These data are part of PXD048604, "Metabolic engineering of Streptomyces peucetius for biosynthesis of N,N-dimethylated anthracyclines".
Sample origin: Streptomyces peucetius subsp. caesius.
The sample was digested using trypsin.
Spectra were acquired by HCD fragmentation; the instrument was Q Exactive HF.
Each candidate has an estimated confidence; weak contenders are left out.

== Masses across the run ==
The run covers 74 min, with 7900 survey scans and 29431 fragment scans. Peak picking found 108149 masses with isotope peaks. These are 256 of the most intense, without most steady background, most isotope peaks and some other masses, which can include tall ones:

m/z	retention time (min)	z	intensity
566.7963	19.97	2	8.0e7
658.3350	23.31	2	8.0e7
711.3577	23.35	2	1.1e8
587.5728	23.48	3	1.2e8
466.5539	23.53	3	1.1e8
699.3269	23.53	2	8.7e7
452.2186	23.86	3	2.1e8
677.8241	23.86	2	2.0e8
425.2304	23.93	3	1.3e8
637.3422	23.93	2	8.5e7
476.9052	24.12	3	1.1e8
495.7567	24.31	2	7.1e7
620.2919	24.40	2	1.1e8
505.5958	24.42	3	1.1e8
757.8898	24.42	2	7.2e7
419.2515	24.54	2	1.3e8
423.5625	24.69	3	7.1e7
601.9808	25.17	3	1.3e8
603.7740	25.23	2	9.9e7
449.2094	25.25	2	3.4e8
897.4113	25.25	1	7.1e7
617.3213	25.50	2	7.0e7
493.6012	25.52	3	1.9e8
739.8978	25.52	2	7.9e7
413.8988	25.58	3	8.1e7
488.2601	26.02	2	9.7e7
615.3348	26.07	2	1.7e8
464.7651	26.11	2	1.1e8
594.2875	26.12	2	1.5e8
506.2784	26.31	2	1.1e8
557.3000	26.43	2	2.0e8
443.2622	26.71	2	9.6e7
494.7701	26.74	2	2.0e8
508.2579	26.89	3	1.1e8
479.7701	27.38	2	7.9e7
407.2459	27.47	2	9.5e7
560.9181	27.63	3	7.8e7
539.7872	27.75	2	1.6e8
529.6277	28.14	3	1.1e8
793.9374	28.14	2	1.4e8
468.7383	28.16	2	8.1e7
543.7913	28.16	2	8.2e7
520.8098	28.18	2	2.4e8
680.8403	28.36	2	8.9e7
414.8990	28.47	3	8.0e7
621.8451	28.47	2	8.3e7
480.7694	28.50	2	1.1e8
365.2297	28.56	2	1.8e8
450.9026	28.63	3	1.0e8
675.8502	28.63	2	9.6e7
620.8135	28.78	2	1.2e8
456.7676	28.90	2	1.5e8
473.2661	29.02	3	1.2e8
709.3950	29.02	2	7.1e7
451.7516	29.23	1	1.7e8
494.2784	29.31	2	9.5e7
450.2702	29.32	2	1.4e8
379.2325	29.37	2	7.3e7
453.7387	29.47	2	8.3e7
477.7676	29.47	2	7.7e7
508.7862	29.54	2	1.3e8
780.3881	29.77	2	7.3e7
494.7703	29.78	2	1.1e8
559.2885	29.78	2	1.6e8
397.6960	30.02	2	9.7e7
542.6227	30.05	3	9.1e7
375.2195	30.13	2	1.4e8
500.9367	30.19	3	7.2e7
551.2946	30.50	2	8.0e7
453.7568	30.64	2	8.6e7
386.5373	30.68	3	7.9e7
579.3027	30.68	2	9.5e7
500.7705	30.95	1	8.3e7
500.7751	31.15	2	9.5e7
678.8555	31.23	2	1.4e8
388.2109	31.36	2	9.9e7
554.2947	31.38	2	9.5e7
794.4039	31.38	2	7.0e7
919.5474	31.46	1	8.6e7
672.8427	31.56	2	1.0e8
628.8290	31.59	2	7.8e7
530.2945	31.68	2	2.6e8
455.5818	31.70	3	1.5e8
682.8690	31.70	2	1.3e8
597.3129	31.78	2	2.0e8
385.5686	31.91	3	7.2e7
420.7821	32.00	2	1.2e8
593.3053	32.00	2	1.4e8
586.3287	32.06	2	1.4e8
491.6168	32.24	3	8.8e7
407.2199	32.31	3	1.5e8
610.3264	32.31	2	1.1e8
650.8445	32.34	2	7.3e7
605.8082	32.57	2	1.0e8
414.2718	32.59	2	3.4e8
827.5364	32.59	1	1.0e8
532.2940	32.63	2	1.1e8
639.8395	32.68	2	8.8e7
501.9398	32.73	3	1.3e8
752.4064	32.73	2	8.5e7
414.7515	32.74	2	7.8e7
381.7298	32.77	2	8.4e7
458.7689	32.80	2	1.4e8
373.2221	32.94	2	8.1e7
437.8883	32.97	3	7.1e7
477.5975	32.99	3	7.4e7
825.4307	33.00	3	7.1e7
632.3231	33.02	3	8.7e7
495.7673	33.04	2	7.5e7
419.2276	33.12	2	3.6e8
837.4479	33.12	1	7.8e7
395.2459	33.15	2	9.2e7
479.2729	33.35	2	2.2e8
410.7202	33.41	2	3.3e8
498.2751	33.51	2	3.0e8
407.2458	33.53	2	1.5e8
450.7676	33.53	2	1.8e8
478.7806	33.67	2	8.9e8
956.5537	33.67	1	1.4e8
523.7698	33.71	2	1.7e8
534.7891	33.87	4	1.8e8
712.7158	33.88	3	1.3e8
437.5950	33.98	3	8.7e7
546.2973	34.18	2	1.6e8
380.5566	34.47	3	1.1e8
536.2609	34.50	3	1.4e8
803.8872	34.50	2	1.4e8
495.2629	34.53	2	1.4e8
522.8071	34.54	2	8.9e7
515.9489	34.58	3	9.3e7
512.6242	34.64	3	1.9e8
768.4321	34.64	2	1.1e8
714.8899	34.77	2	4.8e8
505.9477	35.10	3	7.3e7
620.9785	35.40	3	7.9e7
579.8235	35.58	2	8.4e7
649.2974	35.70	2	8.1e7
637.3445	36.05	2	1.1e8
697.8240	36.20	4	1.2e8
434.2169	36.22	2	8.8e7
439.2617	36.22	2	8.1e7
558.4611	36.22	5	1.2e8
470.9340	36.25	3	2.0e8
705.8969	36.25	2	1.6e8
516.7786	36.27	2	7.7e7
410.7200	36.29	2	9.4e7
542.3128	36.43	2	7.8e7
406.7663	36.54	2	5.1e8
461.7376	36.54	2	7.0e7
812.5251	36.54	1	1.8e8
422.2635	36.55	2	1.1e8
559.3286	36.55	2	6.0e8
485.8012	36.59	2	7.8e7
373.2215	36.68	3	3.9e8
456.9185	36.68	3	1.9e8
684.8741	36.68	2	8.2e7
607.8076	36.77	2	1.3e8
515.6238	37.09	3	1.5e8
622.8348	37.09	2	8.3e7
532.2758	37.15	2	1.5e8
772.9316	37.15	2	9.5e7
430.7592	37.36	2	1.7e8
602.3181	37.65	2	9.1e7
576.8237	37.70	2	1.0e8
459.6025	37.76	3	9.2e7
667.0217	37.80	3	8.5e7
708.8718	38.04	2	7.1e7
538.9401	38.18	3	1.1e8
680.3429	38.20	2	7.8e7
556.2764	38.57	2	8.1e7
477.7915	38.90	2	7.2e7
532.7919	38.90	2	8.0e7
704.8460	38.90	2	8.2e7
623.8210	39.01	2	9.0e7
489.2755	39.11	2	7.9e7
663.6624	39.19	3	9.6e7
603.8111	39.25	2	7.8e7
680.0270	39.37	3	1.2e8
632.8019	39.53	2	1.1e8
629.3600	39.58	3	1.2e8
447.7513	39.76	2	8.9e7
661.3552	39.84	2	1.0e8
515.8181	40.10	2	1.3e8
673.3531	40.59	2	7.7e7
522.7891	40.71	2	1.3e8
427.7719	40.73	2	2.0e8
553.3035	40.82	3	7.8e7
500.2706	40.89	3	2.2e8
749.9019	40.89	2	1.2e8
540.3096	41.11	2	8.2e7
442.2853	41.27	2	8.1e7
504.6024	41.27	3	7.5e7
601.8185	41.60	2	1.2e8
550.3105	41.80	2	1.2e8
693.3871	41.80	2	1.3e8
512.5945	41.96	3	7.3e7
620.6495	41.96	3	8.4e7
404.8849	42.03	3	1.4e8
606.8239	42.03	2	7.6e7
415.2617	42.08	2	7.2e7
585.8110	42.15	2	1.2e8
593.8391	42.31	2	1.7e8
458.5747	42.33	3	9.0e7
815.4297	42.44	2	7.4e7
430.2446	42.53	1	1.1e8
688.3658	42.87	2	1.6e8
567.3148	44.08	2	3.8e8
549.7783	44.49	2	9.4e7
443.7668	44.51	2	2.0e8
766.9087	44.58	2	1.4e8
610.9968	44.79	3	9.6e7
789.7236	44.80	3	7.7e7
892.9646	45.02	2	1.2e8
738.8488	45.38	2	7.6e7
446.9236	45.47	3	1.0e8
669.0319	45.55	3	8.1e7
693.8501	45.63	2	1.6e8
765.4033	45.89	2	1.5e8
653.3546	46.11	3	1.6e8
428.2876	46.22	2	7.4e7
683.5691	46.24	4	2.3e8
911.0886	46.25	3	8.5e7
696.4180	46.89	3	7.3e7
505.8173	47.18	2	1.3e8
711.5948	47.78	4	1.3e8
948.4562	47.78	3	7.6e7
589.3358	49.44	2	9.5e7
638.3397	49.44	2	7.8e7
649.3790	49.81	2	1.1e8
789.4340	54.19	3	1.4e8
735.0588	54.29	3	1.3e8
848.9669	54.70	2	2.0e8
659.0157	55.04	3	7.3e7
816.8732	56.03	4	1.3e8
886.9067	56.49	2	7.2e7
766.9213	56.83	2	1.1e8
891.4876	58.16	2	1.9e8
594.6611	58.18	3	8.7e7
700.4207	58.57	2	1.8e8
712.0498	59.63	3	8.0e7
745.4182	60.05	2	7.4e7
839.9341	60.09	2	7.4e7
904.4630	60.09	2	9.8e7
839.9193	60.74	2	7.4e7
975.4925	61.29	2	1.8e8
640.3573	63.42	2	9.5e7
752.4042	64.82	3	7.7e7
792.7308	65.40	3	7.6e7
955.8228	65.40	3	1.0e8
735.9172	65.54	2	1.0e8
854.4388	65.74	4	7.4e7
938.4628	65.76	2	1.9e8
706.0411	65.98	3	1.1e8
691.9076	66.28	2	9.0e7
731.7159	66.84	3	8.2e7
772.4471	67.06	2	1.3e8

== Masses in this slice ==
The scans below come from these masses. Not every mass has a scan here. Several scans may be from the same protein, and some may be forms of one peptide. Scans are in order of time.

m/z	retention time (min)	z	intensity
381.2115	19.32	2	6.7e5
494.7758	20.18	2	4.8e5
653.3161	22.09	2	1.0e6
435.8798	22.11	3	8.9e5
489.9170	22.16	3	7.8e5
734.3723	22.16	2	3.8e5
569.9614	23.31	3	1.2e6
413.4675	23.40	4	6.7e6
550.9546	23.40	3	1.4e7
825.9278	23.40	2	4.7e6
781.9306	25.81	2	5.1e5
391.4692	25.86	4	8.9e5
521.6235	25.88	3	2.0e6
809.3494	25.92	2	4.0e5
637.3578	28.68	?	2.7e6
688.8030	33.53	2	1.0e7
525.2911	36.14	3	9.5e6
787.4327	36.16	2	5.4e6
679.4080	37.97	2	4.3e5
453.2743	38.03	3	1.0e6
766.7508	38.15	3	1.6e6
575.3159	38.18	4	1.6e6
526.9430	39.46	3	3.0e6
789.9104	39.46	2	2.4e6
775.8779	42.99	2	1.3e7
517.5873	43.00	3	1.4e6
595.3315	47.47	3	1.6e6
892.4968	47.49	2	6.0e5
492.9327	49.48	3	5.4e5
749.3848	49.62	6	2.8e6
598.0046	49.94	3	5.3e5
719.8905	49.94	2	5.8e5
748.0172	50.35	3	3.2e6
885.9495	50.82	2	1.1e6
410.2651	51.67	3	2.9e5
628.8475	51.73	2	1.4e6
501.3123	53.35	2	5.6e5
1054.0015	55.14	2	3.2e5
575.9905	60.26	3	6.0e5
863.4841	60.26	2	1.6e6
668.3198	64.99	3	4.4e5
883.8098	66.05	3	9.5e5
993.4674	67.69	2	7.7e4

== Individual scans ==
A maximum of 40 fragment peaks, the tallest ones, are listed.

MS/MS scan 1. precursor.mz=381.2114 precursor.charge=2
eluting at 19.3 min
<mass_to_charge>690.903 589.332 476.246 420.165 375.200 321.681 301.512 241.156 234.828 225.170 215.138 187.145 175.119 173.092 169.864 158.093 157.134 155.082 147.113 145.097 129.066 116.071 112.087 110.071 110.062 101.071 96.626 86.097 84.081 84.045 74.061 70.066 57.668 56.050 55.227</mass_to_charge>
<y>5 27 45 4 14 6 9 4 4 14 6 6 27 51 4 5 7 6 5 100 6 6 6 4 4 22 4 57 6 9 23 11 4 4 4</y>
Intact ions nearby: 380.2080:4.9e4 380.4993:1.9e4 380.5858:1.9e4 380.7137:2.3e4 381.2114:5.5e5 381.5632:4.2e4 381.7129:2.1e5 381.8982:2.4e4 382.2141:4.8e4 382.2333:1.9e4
Plausible peptides:
  TALTAER: 95%
What each peak is: 74.061 [a1], 84.045 [E-H2O immonium], 86.097 [L/I immonium], 112.087 [R-NH3 immonium], 145.097 [a2], 155.082 [b2-H2O], 158.093 [y1-NH3], 173.092 [b2], 175.119 [y1], 187.145 [internal-LT-CO], 215.138 [internal-LT], 321.681 [y6-H2O++], 375.200 [y3], 476.246 [y4], 589.332 [y5]

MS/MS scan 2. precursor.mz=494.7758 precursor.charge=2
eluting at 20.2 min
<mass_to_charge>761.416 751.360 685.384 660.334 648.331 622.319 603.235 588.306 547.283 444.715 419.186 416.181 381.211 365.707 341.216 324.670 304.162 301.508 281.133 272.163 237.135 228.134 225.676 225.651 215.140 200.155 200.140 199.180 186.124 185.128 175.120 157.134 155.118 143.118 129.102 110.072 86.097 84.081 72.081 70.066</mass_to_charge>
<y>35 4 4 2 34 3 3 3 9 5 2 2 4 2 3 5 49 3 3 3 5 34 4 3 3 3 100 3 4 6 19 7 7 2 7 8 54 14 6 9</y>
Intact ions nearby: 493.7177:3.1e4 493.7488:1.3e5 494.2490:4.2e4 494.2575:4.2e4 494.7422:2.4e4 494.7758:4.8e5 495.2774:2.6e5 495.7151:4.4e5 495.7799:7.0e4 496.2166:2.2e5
Plausible peptides: none found

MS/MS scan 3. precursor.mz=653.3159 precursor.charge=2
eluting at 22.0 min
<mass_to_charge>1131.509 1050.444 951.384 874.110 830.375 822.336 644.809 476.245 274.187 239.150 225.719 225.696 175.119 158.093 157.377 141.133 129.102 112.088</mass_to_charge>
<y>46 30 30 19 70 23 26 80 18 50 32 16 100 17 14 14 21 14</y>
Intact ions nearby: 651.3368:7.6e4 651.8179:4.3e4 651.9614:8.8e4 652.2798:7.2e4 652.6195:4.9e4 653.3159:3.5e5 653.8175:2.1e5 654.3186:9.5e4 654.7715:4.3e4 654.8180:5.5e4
Plausible peptides:
  VRVEAC(+57.02)DVSDR: 99%
From: SDR family NAD(P)-dependent oxidoreductase (OGH68_35465, A0ABY6IGU9)
What each peak is: 112.088 [R-NH3 immonium], 158.093 [y1-NH3], 175.119 [y1], 239.150 [b2-NH3], 476.245 [y4], 644.809 [p-NH3++], 822.336 [y7], 830.375 [b7], 951.384 [y8], 1050.444 [y9], 1131.509 [b10]

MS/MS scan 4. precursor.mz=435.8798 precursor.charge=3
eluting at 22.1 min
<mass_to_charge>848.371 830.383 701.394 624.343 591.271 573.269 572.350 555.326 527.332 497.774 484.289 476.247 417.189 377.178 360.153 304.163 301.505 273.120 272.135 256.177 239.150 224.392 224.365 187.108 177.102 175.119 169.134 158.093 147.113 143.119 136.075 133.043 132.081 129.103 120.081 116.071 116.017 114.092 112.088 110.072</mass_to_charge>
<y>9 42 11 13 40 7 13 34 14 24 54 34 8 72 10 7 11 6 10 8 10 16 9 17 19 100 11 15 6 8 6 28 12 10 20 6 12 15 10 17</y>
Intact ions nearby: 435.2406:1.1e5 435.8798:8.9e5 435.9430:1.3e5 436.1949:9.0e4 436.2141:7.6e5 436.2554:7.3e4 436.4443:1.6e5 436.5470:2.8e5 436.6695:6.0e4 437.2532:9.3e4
Same neutral mass as scan 3, in a different charge state and at about the same time. Shared peaks include scan 3's b7, y1 and y4.
Plausible peptides:
  VRVEAC(+57.02)DVSDR: 99%
From: SDR family NAD(P)-dependent oxidoreductase (OGH68_35465, A0ABY6IGU9)
What each peak is: 112.088 [R-NH3 immonium], 133.043 [C(cam) immonium], 158.093 [y1-NH3], 175.119 [y1], 187.108 [internal-VS], 239.150 [b2-NH3], 256.177 [b2], 272.135 [y2-H2O], 273.120 [y2-NH3], 360.153 [y3-NH3], 377.178 [y3], 476.247 [y4], 484.289 [b4], 527.332 [a5], 555.326 [b5], 573.269 [y5-H2O], 591.271 [y5], 830.383 [b7]

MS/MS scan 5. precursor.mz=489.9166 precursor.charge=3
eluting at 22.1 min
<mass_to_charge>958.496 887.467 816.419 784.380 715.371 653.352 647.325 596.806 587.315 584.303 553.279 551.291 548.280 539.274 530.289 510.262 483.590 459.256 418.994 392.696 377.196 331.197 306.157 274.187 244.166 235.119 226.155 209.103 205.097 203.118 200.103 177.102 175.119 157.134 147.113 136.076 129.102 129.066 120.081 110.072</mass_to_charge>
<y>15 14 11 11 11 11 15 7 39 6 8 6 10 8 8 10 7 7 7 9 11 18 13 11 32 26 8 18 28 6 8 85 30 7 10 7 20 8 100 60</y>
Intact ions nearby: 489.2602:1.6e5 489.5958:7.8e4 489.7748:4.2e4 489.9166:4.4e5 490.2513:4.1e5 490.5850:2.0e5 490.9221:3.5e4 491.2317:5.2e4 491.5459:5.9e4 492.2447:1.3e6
Plausible peptides:
  GFAPHAATGAGAQSPK: 99%
What each peak is: 110.072 [H immonium], 120.081 [F immonium], 129.066 [internal-GA], 129.102 [y1-H2O], 147.113 [y1], 177.102 [a2], 200.103 [internal-AQ], 205.097 [b2], 209.103 [internal-HA], 226.155 [y2-H2O], 235.119 [internal-PH], 244.166 [y2], 306.157 [internal-APH], 331.197 [y3], 377.196 [internal-APHA], 459.256 [y4], 530.289 [y5], 539.274 [y12-H2O++], 548.280 [y12++], 587.315 [y6], 596.806 [y13++], 715.371 [y8], 816.419 [y9], 958.496 [y11]

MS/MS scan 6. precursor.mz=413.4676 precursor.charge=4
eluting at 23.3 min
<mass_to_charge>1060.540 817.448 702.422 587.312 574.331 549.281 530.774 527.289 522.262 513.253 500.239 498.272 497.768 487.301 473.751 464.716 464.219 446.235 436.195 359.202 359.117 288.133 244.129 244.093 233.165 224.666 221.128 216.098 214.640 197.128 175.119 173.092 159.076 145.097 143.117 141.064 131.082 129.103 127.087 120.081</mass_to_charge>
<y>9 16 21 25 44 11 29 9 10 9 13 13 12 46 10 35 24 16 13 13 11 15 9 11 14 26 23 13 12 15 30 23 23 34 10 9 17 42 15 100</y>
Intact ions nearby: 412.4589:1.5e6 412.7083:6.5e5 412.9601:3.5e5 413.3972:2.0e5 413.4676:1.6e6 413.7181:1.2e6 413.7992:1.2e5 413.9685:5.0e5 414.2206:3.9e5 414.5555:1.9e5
Plausible peptides:
  ATGTFLNEDKSPSRK: 99%
What each peak is: 120.081 [F immonium], 129.103 [y1-H2O], 131.082 [internal-TG-CO], 141.064 [internal-TG-H2O], 145.097 [a2], 159.076 [internal-TG], 173.092 [b2], 216.098 [internal-NE-CO], 244.093 [internal-NE], 244.129 [internal-DK], 359.117 [internal-NED], 473.751 [y8++], 487.301 [y4], 522.262 [y9-NH3++], 530.774 [y9++], 574.331 [y5], 587.312 [y10++], 702.422 [y6], 817.448 [y7], 1060.540 [y9]

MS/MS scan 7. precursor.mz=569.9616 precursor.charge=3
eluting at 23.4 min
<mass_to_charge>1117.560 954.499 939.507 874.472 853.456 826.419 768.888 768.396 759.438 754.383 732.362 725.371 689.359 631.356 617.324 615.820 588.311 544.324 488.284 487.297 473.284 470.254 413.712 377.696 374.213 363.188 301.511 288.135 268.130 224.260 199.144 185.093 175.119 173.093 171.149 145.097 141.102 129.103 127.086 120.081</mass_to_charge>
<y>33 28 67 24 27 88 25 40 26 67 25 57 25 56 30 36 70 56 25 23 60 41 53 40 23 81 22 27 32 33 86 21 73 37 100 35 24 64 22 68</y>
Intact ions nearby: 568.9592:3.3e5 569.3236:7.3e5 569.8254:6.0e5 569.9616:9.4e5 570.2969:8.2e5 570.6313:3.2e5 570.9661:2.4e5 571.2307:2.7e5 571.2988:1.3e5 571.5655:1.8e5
Plausible peptides:
  ATGTFLNEDK(+57.02)SPSRK: 20%
  ATGTFLNEDKSPSRK(+57.02): 5%
  other: 75%
Same sequence; the site is what is uncertain.
What each peak is for the first candidate: 120.081 [F immonium], 129.103 [y1-H2O], 145.097 [a2], 173.093 [b2], 487.297 [y4], 615.820 [y10++], 689.359 [y11++], 759.438 [y6], 768.396 [y13++], 874.472 [y7], 1117.560 [y9]

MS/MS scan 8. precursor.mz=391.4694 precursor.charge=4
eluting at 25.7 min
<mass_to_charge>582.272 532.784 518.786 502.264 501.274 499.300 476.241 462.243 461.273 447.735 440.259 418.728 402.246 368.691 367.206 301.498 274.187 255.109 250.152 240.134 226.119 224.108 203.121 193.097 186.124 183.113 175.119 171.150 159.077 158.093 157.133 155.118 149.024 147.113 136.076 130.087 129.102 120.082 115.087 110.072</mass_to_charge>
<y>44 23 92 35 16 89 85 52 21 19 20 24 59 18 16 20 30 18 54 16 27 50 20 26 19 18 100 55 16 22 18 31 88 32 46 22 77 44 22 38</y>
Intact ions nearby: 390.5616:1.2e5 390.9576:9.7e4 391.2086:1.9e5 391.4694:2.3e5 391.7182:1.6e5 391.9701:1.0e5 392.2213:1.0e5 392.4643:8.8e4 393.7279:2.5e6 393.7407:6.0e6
Plausible peptides:
  DRAPGRPSGGLPQVR: 90%
What each peak is: 158.093 [y1-NH3], 175.119 [y1], 226.119 [internal-APG], 250.152 [y4++], 255.109 [b2-NH3], 274.187 [y2], 402.246 [y3], 447.735 [b9++], 476.241 [b10++], 499.300 [y4], 532.784 [b11++]

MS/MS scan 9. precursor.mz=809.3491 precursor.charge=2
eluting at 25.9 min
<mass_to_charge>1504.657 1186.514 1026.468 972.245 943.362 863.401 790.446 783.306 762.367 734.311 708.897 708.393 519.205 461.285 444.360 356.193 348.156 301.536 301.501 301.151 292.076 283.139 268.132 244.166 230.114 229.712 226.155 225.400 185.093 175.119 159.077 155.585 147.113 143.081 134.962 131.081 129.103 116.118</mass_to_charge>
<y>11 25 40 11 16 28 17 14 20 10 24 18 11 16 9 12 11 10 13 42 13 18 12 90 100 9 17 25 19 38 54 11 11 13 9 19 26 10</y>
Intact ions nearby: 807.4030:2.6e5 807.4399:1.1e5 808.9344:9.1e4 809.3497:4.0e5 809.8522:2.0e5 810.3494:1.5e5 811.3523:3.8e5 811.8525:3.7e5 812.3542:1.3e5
Plausible peptides:
  SAAAMC(+57.02)YTSGTTGDPK: 99%
What each peak is: 129.103 [y1-H2O], 131.081 [a2], 143.081 [internal-AA], 147.113 [y1], 159.077 [b2], 226.155 [y2-H2O], 230.114 [b3], 244.166 [y2], 283.139 [b4-H2O], 292.076 [internal-MC(+57.02)], 301.151 [b4], 762.367 [y8], 863.401 [y9], 943.362 [b9], 1026.468 [y10], 1186.514 [y11]

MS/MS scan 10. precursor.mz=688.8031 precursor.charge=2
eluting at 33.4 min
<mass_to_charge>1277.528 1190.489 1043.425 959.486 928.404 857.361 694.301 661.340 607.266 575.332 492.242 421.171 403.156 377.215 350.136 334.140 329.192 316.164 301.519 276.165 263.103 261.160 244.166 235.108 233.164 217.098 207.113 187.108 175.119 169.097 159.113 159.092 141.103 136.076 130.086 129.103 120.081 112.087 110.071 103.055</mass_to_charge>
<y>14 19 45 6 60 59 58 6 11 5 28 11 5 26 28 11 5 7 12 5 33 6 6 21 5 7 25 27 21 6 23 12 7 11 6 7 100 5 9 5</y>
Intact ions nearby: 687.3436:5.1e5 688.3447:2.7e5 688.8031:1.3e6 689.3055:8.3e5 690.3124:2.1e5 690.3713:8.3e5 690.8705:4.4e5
Plausible peptides:
  VSFDAYSDDTTR: 99%
What each peak is: 112.087 [R-NH3 immonium], 120.081 [F immonium], 136.076 [Y immonium], 159.113 [a2], 169.097 [b2-H2O], 175.119 [y1], 187.108 [b2], 207.113 [internal-SF-CO], 217.098 [internal-SF-H2O], 235.108 [internal-SF], 263.103 [internal-FD], 276.165 [y2], 316.164 [b3-H2O], 334.140 [internal-FDA], 350.136 [internal-SFD], 377.215 [y3], 421.171 [internal-SFDA], 492.242 [y4], 607.266 [y5], 694.301 [y6], 857.361 [y7], 928.404 [y8], 1043.425 [y9], 1190.489 [y10], 1277.528 [y11]

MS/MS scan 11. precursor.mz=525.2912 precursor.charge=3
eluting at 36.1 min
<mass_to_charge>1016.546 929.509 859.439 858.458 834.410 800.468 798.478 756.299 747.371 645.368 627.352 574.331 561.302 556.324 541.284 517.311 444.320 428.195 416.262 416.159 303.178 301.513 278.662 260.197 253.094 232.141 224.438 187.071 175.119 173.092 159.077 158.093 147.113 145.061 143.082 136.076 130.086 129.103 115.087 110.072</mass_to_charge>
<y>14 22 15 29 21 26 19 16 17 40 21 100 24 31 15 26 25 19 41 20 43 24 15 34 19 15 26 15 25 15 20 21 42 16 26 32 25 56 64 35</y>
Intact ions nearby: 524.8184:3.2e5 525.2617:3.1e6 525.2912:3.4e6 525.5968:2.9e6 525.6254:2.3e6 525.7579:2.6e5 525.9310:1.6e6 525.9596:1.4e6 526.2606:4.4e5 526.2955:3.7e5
Plausible peptides:
  ATKVELTDAAGTLAGR: 99%
What each peak is: 158.093 [y1-NH3], 173.092 [b2], 175.119 [y1], 232.141 [y2], 278.662 [y6-H2O++], 303.178 [y3], 416.262 [y4], 517.311 [y5], 556.324 [y6-H2O], 574.331 [y6], 627.352 [y7-H2O], 645.368 [y7], 858.458 [b8]

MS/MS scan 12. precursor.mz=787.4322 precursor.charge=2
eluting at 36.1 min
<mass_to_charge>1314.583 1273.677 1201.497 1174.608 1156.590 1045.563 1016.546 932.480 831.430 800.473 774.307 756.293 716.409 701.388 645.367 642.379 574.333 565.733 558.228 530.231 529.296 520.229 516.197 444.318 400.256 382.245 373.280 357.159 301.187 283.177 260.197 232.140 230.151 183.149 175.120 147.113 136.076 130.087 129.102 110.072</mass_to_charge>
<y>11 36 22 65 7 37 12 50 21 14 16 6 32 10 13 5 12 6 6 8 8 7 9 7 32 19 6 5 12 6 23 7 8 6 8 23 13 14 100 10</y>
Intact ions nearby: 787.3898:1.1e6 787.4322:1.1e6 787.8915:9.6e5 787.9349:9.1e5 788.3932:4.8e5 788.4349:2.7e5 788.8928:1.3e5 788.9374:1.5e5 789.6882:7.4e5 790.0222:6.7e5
Same neutral mass as scan 11, in a different charge state and at about the same time. Shared peaks include scan 11's y1, y2, y6 and y7.
Plausible peptides:
  ATKVELTDAAGTLAGR: 99%
What each peak is: 175.120 [y1], 230.151 [internal-TK], 232.140 [y2], 283.177 [b3-H2O], 301.187 [b3], 382.245 [b4-H2O], 400.256 [b4], 529.296 [b5], 574.333 [y6], 642.379 [b6], 645.367 [y7], 701.388 [y14++], 716.409 [y8], 831.430 [y9], 932.480 [y10], 1045.563 [y11], 1156.590 [y12-H2O], 1174.608 [y12], 1273.677 [y13]
Further peaks fit a co-eluting peptide: AAYDHSEPC(+57.02)VAIIK (2+), giving 147.113 [y1], 260.197 [y2], 373.280 [y3], 444.318 [y4], 558.228 [b5], 774.307 [b7], 800.473 [y7], 1016.546 [y9], 1201.497 [b11], 1314.583 [b12]

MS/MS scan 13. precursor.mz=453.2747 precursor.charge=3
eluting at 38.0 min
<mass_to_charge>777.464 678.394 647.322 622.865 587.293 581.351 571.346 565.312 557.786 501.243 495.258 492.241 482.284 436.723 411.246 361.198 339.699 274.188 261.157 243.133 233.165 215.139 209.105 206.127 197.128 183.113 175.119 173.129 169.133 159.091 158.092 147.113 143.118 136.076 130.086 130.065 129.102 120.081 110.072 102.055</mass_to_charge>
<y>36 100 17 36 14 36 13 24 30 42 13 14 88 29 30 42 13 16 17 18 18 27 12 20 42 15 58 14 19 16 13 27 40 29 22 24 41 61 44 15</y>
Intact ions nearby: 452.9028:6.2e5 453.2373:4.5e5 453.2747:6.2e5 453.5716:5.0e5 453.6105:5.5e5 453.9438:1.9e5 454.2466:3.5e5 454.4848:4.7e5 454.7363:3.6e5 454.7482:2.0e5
Plausible peptides:
  LPRPVDVVAHVR: 99%
What each peak is: 110.072 [H immonium], 158.092 [y1-NH3], 169.133 [internal-PV-CO], 175.119 [y1], 197.128 [internal-PV], 206.127 [y3++], 209.105 [internal-AH], 274.188 [y2], 339.699 [b6++], 411.246 [y3], 482.284 [y4], 565.312 [internal-PRPVD], 581.351 [y5], 622.865 [y11++], 678.394 [b6], 777.464 [b7]

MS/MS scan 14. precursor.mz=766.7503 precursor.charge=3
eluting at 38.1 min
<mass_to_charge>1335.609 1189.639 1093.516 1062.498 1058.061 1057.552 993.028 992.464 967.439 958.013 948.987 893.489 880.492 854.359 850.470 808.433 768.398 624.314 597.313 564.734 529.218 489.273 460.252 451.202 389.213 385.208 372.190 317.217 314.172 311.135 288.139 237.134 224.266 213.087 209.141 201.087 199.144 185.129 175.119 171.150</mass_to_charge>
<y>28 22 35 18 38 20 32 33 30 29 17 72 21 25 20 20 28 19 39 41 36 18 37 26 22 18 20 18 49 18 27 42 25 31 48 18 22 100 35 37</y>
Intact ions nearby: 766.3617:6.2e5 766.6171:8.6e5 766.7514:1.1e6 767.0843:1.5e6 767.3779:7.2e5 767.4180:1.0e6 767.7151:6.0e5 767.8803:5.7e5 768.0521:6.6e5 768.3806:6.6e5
Plausible peptides:
  ALEAQGINVRPGPDALVHAQNK: 90%
What each peak is: 185.129 [b2], 314.172 [b3], 372.190 [y3-NH3], 385.208 [b4], 389.213 [y3], 451.202 [internal-HAQN], 460.252 [y4], 597.313 [y5], 808.433 [y15++], 880.492 [y8], 893.489 [y17++], 948.987 [y18-NH3++], 993.028 [y19++], 1057.552 [y20++], 1058.061 [y20++ M+1], 1189.639 [b12-NH3]

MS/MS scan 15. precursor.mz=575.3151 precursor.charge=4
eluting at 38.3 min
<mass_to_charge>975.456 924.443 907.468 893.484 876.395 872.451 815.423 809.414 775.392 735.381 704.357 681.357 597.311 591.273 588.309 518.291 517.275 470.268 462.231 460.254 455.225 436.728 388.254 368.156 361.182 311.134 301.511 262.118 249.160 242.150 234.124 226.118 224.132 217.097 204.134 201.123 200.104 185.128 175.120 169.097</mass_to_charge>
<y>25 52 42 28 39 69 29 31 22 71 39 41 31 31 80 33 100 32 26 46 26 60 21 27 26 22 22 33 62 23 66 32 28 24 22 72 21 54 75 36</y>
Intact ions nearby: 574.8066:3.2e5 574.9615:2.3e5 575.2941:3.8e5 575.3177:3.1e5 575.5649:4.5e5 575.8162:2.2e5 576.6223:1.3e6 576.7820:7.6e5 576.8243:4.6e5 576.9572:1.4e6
The same neutral mass as scan 14, in a different charge state and at about the same time. Shared peaks include scan 14's b2, y4, y5 and y17++.
Plausible peptides:
  ALEAQGINVRPGPDALVHAQNK: 60%
  other: 40%
What each peak is: 185.128 [b2], 460.254 [y4], 518.291 [b10-NH3++], 597.311 [y5], 893.484 [y17++]

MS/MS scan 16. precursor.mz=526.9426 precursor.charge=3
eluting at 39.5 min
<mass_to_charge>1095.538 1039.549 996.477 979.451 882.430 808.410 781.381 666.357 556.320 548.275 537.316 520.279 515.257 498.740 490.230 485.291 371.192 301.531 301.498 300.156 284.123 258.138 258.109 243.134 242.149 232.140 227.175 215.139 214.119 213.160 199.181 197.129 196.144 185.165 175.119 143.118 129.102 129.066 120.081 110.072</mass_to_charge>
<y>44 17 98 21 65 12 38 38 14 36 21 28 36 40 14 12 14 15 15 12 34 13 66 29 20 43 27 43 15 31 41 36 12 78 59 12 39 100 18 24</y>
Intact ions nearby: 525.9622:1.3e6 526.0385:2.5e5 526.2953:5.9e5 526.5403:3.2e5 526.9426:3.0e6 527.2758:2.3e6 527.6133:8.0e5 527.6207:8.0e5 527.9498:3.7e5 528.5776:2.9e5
Plausible peptides:
  GAEIIVNTDEFSKR: 99%
What each peak is: 120.081 [F immonium], 129.066 [b2], 175.119 [y1], 185.165 [internal-IV-CO], 199.181 [internal-II-CO], 213.160 [internal-IV], 214.119 [internal-VN], 215.139 [internal-EI-CO], 227.175 [internal-II], 243.134 [internal-EI], 258.109 [b3], 371.192 [b4], 490.230 [y8-NH3++], 498.740 [y8++], 537.316 [y4], 548.275 [y9++], 666.357 [y5], 781.381 [y6], 882.430 [y7], 979.451 [y8-NH3], 996.477 [y8], 1095.538 [y9]

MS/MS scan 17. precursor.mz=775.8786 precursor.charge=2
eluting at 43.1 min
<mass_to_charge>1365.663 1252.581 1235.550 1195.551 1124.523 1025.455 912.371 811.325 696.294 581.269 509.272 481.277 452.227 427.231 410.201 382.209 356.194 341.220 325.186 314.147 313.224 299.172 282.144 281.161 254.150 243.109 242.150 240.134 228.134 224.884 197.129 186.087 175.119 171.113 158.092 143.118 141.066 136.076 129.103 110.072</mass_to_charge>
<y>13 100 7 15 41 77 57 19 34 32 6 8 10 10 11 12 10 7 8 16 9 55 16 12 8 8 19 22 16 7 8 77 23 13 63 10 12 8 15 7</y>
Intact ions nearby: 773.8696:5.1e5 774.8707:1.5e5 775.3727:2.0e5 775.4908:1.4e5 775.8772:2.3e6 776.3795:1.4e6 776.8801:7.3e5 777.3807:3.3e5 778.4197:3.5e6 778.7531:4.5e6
Plausible peptides:
  NAIGAVLTDDEYNR: 99%
What each peak is: 136.076 [Y immonium], 143.118 [internal-IG-CO], 158.092 [a2], 171.113 [internal-IG], 175.119 [y1], 186.087 [b2], 228.134 [internal-GAV], 242.150 [internal-AIG], 281.161 [b3-H2O], 282.144 [b3-NH3], 299.172 [b3], 341.220 [internal-IGAV], 356.194 [b4], 410.201 [b5-NH3], 427.231 [b5], 452.227 [y3], 509.272 [b6-NH3], 581.269 [y4], 696.294 [y5], 811.325 [y6], 912.371 [y7], 1025.455 [y8], 1124.523 [y9], 1195.551 [y10], 1235.550 [y11-NH3], 1252.581 [y11], 1365.663 [y12]

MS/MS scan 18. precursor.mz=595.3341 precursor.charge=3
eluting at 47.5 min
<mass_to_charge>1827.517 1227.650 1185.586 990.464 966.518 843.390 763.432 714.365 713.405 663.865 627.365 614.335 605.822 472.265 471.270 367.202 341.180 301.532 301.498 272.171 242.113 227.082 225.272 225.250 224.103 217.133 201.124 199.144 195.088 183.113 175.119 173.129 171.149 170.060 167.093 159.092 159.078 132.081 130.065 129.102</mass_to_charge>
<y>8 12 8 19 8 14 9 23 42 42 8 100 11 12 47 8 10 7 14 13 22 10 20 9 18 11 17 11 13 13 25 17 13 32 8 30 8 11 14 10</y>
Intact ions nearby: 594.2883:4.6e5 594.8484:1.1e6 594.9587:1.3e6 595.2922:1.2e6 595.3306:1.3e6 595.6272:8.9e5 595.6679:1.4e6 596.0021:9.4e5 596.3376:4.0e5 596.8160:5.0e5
Plausible peptides:
  ASTVVVPFNLEAQRPR: 90%
What each peak is: 159.078 [b2], 171.149 [internal-VV-CO], 173.129 [internal-TV-CO], 175.119 [y1], 183.113 [internal-TV-H2O], 199.144 [internal-VV], 201.124 [internal-TV], 242.113 [b3-H2O], 272.171 [y2], 341.180 [b4-H2O], 605.822 [y10-NH3++], 614.335 [y10++], 627.365 [y5], 663.865 [y11++], 713.405 [y12++], 966.518 [y8-NH3], 1227.650 [y10]

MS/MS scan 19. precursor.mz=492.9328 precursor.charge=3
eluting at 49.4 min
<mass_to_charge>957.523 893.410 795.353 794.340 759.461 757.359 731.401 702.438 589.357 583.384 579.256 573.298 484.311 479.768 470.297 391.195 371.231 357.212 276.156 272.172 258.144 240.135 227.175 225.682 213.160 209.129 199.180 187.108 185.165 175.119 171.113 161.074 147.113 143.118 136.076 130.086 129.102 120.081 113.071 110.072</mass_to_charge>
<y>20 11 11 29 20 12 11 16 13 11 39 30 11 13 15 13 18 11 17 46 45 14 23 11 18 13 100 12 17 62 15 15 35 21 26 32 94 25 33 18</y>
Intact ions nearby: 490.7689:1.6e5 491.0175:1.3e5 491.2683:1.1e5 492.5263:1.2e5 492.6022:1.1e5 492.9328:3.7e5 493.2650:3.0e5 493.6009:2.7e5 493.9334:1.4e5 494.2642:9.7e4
Plausible peptides:
  VSGLILVSQGMSER as its M+1 isotope: 90%
From: LacI family transcriptional regulator (OGH68_16915, A0ABY6I7P5)
What each peak is: 175.119 [y1], 187.108 [b2], 240.135 [internal-SGL-H2O], 258.144 [internal-SGL], 357.212 [b4], 371.231 [internal-SGLI], 391.195 [y3], 470.297 [b5], 579.256 [y5], 583.384 [b6], 794.340 [y7], 893.410 [y8]

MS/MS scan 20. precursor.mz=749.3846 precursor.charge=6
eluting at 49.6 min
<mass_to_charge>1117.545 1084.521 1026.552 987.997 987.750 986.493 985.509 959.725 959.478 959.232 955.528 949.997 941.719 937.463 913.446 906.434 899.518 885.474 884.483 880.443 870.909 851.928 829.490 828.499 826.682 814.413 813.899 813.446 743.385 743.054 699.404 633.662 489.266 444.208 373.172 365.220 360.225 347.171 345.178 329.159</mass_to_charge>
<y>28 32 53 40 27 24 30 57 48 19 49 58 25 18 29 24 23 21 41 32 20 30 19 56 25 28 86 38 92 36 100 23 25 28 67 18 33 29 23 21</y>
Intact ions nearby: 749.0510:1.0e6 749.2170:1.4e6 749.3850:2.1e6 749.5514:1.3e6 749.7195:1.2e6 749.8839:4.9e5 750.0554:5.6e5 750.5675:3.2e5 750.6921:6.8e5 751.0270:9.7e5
Plausible peptides: no peptide assigned

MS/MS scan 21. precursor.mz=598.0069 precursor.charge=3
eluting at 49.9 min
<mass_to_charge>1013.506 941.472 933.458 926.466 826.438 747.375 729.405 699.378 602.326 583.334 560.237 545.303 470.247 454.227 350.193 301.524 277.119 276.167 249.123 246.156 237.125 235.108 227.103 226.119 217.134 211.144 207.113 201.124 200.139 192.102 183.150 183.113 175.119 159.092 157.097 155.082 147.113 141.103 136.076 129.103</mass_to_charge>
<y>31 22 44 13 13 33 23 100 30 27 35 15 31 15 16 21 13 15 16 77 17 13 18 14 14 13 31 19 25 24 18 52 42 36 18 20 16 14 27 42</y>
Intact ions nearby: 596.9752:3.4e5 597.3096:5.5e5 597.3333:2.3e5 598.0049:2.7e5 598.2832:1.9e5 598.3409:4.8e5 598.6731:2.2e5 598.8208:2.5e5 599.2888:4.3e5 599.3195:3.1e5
Plausible peptides:
  GAPLKPESLSLPGLADAR: 90%
What each peak is: 175.119 [y1], 226.119 [b3], 246.156 [y2], 350.193 [y7++], 454.227 [internal-PGLAD], 545.303 [y5], 602.326 [y6], 699.378 [y7]

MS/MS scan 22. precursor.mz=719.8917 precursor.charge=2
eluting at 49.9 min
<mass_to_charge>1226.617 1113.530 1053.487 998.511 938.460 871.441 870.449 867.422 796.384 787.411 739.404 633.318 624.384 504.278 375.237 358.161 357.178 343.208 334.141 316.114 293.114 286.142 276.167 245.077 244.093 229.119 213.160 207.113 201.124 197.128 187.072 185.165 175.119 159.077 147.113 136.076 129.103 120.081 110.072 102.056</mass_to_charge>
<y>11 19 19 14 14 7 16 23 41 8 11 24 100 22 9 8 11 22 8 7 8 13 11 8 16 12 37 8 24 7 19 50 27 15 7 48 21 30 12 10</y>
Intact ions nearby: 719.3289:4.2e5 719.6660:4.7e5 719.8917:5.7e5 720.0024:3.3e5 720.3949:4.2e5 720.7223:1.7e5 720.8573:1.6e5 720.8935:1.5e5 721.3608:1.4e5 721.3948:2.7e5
Plausible peptides:
  LVLDGAMDPALPAR: 99%
From: Alpha/beta hydrolase (OGH68_20205, A0ABY6I986)
What each peak is: 175.119 [y1], 185.165 [a2], 213.160 [b2], 244.093 [internal-DGA], 286.142 [internal-LDG], 343.208 [y3], 357.178 [internal-LDGA], 624.384 [y6], 739.404 [y7], 870.449 [y8], 998.511 [y10], 1113.530 [y11], 1226.617 [y12]

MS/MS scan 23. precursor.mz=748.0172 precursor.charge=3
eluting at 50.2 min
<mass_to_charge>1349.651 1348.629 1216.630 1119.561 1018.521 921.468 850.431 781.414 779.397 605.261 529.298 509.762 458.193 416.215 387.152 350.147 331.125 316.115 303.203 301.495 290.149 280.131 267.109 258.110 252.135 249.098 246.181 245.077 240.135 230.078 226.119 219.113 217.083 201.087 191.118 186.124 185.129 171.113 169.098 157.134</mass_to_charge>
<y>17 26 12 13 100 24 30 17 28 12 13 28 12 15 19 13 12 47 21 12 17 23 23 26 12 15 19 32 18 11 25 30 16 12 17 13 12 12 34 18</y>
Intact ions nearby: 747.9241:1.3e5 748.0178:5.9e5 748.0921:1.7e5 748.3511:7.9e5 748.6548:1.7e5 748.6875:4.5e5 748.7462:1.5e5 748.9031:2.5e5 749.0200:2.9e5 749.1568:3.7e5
Plausible peptides: none found

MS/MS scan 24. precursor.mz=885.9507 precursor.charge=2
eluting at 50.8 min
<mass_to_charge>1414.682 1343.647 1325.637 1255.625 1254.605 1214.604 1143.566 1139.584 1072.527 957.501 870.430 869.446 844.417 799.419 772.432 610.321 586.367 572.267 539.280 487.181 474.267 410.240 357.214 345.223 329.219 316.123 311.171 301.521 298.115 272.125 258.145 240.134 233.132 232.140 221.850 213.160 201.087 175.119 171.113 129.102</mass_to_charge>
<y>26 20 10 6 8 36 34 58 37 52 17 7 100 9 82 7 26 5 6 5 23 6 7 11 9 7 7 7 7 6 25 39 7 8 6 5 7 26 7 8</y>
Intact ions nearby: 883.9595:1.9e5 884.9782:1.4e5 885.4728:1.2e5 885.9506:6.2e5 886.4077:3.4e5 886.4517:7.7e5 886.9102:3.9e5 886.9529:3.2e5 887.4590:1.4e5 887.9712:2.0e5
Plausible peptides:
  GSLVAEAADLPSADELGR: 99%
What each peak is: 171.113 [internal-VA], 175.119 [y1], 201.087 [internal-AE], 213.160 [internal-LV], 232.140 [y2], 240.134 [b3-H2O], 258.145 [b3], 272.125 [internal-AEA], 329.219 [a4], 345.223 [y3], 357.214 [b4], 410.240 [b5-H2O], 474.267 [y4], 539.280 [b6-H2O], 572.267 [y5-NH3], 610.321 [b7-H2O], 844.417 [y8], 957.501 [y9], 1072.527 [y10], 1143.566 [y11], 1214.604 [y12], 1325.637 [y13-H2O], 1343.647 [y13], 1414.682 [y14]

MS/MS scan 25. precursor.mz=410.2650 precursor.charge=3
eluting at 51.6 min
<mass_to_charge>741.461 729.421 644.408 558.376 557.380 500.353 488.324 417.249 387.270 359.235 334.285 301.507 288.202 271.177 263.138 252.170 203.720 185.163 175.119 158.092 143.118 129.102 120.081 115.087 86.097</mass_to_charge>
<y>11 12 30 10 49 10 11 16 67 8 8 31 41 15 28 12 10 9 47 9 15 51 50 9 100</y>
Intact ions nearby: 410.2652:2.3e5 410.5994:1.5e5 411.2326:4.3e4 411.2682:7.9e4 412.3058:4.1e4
Plausible peptides:
  VKLFPSGLVIR: 95%
From: LacI family transcriptional regulator (OGH68_16915, A0ABY6I7P5)
What each peak is: 86.097 [L/I immonium], 120.081 [F immonium], 158.092 [y1-NH3], 175.119 [y1], 271.177 [y2-NH3], 288.202 [y2], 387.270 [y3], 488.324 [b4], 500.353 [y4], 557.380 [y5], 644.408 [y6], 729.421 [b7], 741.461 [y7]

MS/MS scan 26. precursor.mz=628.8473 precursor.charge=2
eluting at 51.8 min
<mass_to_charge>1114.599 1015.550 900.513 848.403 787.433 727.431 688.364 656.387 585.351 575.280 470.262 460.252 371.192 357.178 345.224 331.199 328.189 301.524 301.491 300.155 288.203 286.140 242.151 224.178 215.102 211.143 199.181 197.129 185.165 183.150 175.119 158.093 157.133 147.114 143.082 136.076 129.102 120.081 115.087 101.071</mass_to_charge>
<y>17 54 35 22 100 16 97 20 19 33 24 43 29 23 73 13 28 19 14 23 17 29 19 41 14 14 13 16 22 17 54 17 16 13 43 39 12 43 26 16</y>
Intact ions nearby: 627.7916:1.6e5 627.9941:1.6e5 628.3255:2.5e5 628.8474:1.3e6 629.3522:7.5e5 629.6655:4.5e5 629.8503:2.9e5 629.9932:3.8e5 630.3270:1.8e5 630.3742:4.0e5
Plausible peptides:
  AAVDLVLDDGLR: 99%
From: LacI family transcriptional regulator (OGH68_16915, A0ABY6I7P5)
What each peak is: 115.087 [a2], 143.082 [b2], 158.093 [y1-NH3], 175.119 [y1], 215.102 [internal-VD], 242.151 [b3], 286.140 [internal-AVD], 288.203 [y2], 328.189 [internal-VDL], 345.224 [y3], 357.178 [b4], 460.252 [y4], 470.262 [b5], 575.280 [y5], 688.364 [y6], 787.433 [y7], 900.513 [y8], 1015.550 [y9]

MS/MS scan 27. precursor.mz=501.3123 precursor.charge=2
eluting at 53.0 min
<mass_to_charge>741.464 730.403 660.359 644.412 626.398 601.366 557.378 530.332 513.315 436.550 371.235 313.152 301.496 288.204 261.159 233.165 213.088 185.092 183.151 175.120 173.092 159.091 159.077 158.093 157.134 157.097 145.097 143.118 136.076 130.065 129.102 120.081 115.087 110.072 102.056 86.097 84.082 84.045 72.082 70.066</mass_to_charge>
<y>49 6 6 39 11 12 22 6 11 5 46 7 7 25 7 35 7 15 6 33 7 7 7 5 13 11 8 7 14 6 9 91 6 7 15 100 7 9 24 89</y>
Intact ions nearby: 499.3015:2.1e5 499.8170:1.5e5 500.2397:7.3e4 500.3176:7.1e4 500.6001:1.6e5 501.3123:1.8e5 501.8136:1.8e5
Against scan 25, this peptide measures about 227.16 Da lighter. Shared peaks include scan 25's y1, y2, y5, y6 and y7. Shifted by that mass: that scan's b4 to 261.159 (b2 here).
Plausible peptides:
  LFPSGLVIR: 90%
From: LacI family transcriptional regulator (OGH68_16915, A0ABY6I7P5)
What each peak is: 70.066 [P immonium], 72.082 [V immonium], 86.097 [L/I immonium], 120.081 [F immonium], 157.097 [internal-PS-CO], 158.093 [y1-NH3], 175.120 [y1], 185.092 [internal-PS], 233.165 [a2], 261.159 [b2], 288.204 [y2], 371.235 [y7++], 557.378 [y5], 626.398 [y6-H2O], 644.412 [y6], 741.464 [y7]

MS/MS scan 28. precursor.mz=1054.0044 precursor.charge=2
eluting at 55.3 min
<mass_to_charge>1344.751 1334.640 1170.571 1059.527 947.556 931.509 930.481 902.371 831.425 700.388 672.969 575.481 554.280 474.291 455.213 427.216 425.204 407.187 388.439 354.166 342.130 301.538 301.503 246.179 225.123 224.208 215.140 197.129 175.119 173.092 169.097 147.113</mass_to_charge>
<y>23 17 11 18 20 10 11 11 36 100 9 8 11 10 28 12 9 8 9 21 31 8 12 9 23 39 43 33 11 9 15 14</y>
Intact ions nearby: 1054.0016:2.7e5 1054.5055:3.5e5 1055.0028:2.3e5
Plausible peptides:
  EIEASDQFQEVMPEDLVK: 90%
From: ATP-dependent Clp protease ATP-binding subunit ClpX (clpX, A0ABY6I5V9)
What each peak is: 147.113 [y1], 215.140 [a2], 225.123 [b2-H2O], 246.179 [y2], 342.130 [internal-PED], 354.166 [b3-H2O], 425.204 [b4-H2O], 455.213 [internal-PEDL], 474.291 [y4], 554.280 [internal-PEDLV], 700.388 [y6], 831.425 [y7], 902.371 [b8-H2O], 930.481 [y8], 1059.527 [y9], 1170.571 [y10-NH3], 1334.640 [y11]

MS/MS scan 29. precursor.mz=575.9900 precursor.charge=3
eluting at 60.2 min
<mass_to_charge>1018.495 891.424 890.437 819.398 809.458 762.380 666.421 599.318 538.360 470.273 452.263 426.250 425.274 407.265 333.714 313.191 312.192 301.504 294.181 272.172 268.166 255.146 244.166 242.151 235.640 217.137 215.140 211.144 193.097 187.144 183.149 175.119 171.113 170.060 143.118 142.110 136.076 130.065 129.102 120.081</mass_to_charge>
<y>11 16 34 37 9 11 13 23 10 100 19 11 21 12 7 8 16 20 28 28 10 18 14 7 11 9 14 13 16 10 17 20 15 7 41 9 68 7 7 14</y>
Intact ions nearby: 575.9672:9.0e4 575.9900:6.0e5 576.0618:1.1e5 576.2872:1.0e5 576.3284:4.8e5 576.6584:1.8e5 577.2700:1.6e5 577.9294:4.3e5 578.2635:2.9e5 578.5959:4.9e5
Plausible peptides:
  GLPLTLLQAGYEPTPR: 99%
What each peak is: 136.076 [Y immonium], 143.118 [a2], 171.113 [b2], 175.119 [y1], 183.149 [internal-LP-CO], 187.144 [internal-LT-CO], 211.144 [internal-LP], 215.140 [internal-LT], 235.640 [y4++], 242.151 [internal-LQ], 255.146 [y2-NH3], 268.166 [b3], 272.172 [y2], 294.181 [internal-PLT-H2O], 312.192 [internal-PLT], 425.274 [internal-LPLT], 452.263 [y4-H2O], 470.273 [y4], 538.360 [internal-PLTLL], 599.318 [y5], 666.421 [internal-PLTLLQ], 762.380 [y6], 819.398 [y7], 890.437 [y8], 1018.495 [y9]

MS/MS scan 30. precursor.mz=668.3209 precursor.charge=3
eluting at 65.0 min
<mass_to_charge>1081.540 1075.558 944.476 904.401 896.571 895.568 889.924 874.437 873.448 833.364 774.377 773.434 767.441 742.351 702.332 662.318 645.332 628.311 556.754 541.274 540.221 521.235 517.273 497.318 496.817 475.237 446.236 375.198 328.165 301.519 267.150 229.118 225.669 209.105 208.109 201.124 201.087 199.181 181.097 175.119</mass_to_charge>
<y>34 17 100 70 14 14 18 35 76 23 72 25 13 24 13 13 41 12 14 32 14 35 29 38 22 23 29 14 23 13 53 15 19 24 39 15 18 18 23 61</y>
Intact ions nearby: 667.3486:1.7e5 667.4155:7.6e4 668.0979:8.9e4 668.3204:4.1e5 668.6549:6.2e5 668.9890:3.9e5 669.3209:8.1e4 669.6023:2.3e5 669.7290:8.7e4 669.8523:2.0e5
Plausible peptides:
  QPFFAEMAHAVEQAAAER: 99%
From: LacI family transcriptional regulator (OGH68_16915, A0ABY6I7P5)
What each peak is: 175.119 [y1], 201.087 [internal-AE], 201.124 [internal-VE-CO], 208.109 [b2-H2O], 209.105 [internal-AH], 229.118 [internal-VE], 375.198 [y3], 446.236 [y4], 517.273 [y5], 521.235 [b9-H2O++], 541.274 [y10++], 556.754 [b10-H2O++], 628.311 [y6-NH3], 645.332 [y6], 662.318 [p-H2O+++], 702.332 [b6-H2O], 742.351 [y14++], 774.377 [y7], 833.364 [b7-H2O], 873.448 [y8], 904.401 [b8-H2O], 944.476 [y9], 1081.540 [y10]

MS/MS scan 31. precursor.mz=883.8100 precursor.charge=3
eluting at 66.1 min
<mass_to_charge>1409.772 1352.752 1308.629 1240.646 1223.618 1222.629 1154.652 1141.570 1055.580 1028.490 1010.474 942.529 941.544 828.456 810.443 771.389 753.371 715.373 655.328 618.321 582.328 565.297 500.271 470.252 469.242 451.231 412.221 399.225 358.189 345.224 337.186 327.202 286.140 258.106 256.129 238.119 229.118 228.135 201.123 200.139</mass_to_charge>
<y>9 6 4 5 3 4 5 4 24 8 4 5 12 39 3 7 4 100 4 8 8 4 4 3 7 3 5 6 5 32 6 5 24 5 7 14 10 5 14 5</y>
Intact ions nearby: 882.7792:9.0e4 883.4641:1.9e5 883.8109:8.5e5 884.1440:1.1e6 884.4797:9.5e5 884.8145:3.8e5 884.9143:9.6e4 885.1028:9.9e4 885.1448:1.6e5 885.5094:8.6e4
Plausible peptides:
  DLGLTDGVQELVGPTVNILPGTDGIR: 99%
What each peak is: 200.139 [internal-VQ-CO], 201.123 [a2], 228.135 [internal-VQ], 229.118 [b2], 238.119 [internal-GPT-H2O], 256.129 [internal-GPT], 258.106 [internal-QE], 286.140 [b3], 327.202 [internal-VNI], 345.224 [y3], 358.189 [y7++], 399.225 [b4], 412.221 [internal-PTVN], 500.271 [b5], 618.321 [y6], 715.373 [y7], 753.371 [b8-H2O], 771.389 [b8], 810.443 [y8-H2O], 828.456 [y8], 941.544 [y9], 1010.474 [b10-H2O], 1028.490 [b10], 1055.580 [y10], 1141.570 [b11], 1154.652 [y11], 1222.629 [b12-H2O], 1223.618 [b12-NH3], 1240.646 [b12], 1352.752 [y13], 1409.772 [y14]

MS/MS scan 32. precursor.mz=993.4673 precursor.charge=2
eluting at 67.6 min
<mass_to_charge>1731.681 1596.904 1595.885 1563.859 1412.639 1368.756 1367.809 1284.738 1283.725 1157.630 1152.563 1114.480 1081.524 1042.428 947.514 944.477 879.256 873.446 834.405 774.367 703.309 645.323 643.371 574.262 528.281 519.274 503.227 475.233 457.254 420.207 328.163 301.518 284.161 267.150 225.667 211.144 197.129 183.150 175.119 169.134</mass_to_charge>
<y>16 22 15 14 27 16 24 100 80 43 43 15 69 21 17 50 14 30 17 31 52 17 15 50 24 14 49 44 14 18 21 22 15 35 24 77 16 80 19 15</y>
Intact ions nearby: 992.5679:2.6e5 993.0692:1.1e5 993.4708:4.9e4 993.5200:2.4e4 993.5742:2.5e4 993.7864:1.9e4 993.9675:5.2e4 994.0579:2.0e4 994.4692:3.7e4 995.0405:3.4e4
Against scan 30, this peptide measures about 17.02 Da lighter. The peaks in common include scan 30's y1, y6, y7, y8, y9 and y10.
Plausible peptides:
  (-17.03)-QPFFAEMAHAVEQAAAER: 99%
From: LacI family transcriptional regulator (OGH68_16915, A0ABY6I7P5)
What each peak is: 175.119 [y1], 328.163 [a3], 475.233 [a4], 503.227 [b4], 574.262 [b5], 645.323 [y6], 703.309 [b6], 774.367 [y7], 873.446 [y8], 944.477 [y9], 1042.428 [b9], 1081.524 [y10], 1152.563 [y11], 1412.639 [y13]

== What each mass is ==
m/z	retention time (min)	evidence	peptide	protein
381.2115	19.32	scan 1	TALTAER	-
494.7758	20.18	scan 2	unknown	-
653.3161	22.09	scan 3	VRVEAC(+57.02)DVSDR	SDR family NAD(P)-dependent oxidoreductase (A0ABY6IGU9)
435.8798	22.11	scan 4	VRVEAC(+57.02)DVSDR	SDR family NAD(P)-dependent oxidoreductase (A0ABY6IGU9)
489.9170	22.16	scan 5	GFAPHAATGAGAQSPK	-
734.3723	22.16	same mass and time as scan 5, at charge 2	GFAPHAATGAGAQSPK	-
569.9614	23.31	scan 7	ATGTFLNEDK(+57.02)SPSRK (only a guess)	-
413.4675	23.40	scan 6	ATGTFLNEDKSPSRK	-
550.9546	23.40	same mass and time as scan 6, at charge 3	ATGTFLNEDKSPSRK	-
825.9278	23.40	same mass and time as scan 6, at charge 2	ATGTFLNEDKSPSRK	-
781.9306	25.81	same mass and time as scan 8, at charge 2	DRAPGRPSGGLPQVR	-
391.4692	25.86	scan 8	DRAPGRPSGGLPQVR	-
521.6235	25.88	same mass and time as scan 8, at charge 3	DRAPGRPSGGLPQVR	-
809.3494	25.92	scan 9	SAAAMC(+57.02)YTSGTTGDPK	-
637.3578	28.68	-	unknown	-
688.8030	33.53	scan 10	VSFDAYSDDTTR	-
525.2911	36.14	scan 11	ATKVELTDAAGTLAGR	-
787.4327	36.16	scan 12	ATKVELTDAAGTLAGR	-
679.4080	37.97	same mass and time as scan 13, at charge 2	LPRPVDVVAHVR	-
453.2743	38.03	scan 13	LPRPVDVVAHVR	-
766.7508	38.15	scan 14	ALEAQGINVRPGPDALVHAQNK	-
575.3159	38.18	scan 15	ALEAQGINVRPGPDALVHAQNK (uncertain)	-
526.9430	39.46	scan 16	GAEIIVNTDEFSKR	-
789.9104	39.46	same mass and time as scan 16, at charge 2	GAEIIVNTDEFSKR	-
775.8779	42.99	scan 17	NAIGAVLTDDEYNR	-
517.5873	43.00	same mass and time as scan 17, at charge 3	NAIGAVLTDDEYNR	-
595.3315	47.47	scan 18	ASTVVVPFNLEAQRPR	-
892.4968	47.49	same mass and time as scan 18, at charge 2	ASTVVVPFNLEAQRPR	-
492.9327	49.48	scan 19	VSGLILVSQGMSER as its M+1 isotope	LacI family transcriptional regulator (A0ABY6I7P5)
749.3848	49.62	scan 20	unknown	-
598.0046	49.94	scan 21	GAPLKPESLSLPGLADAR	-
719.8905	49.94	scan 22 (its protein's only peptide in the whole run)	LVLDGAMDPALPAR	Alpha/beta hydrolase (A0ABY6I986) (rests on one peptide)
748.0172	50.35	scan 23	unknown	-
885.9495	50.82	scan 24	GSLVAEAADLPSADELGR	-
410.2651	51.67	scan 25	VKLFPSGLVIR	LacI family transcriptional regulator (A0ABY6I7P5)
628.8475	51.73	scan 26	AAVDLVLDDGLR	LacI family transcriptional regulator (A0ABY6I7P5)
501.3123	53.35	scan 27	LFPSGLVIR	LacI family transcriptional regulator (A0ABY6I7P5)
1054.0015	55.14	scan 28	EIEASDQFQEVMPEDLVK	clpX
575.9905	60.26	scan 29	GLPLTLLQAGYEPTPR	-
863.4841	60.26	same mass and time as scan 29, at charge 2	GLPLTLLQAGYEPTPR	-
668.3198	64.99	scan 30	QPFFAEMAHAVEQAAAER	LacI family transcriptional regulator (A0ABY6I7P5)
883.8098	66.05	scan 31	DLGLTDGVQELVGPTVNILPGTDGIR	-
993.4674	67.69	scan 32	(-17.03)-QPFFAEMAHAVEQAAAER	LacI family transcriptional regulator (A0ABY6I7P5)

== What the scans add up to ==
- Scans 19, 25, 26, 27, 30 and 32: 5 peptides of LacI family transcriptional regulator (OGH68_16915, A0ABY6I7P5). These scans cover residues 74-91, 119-132, 304-315 and 324-334 of its 343 residues.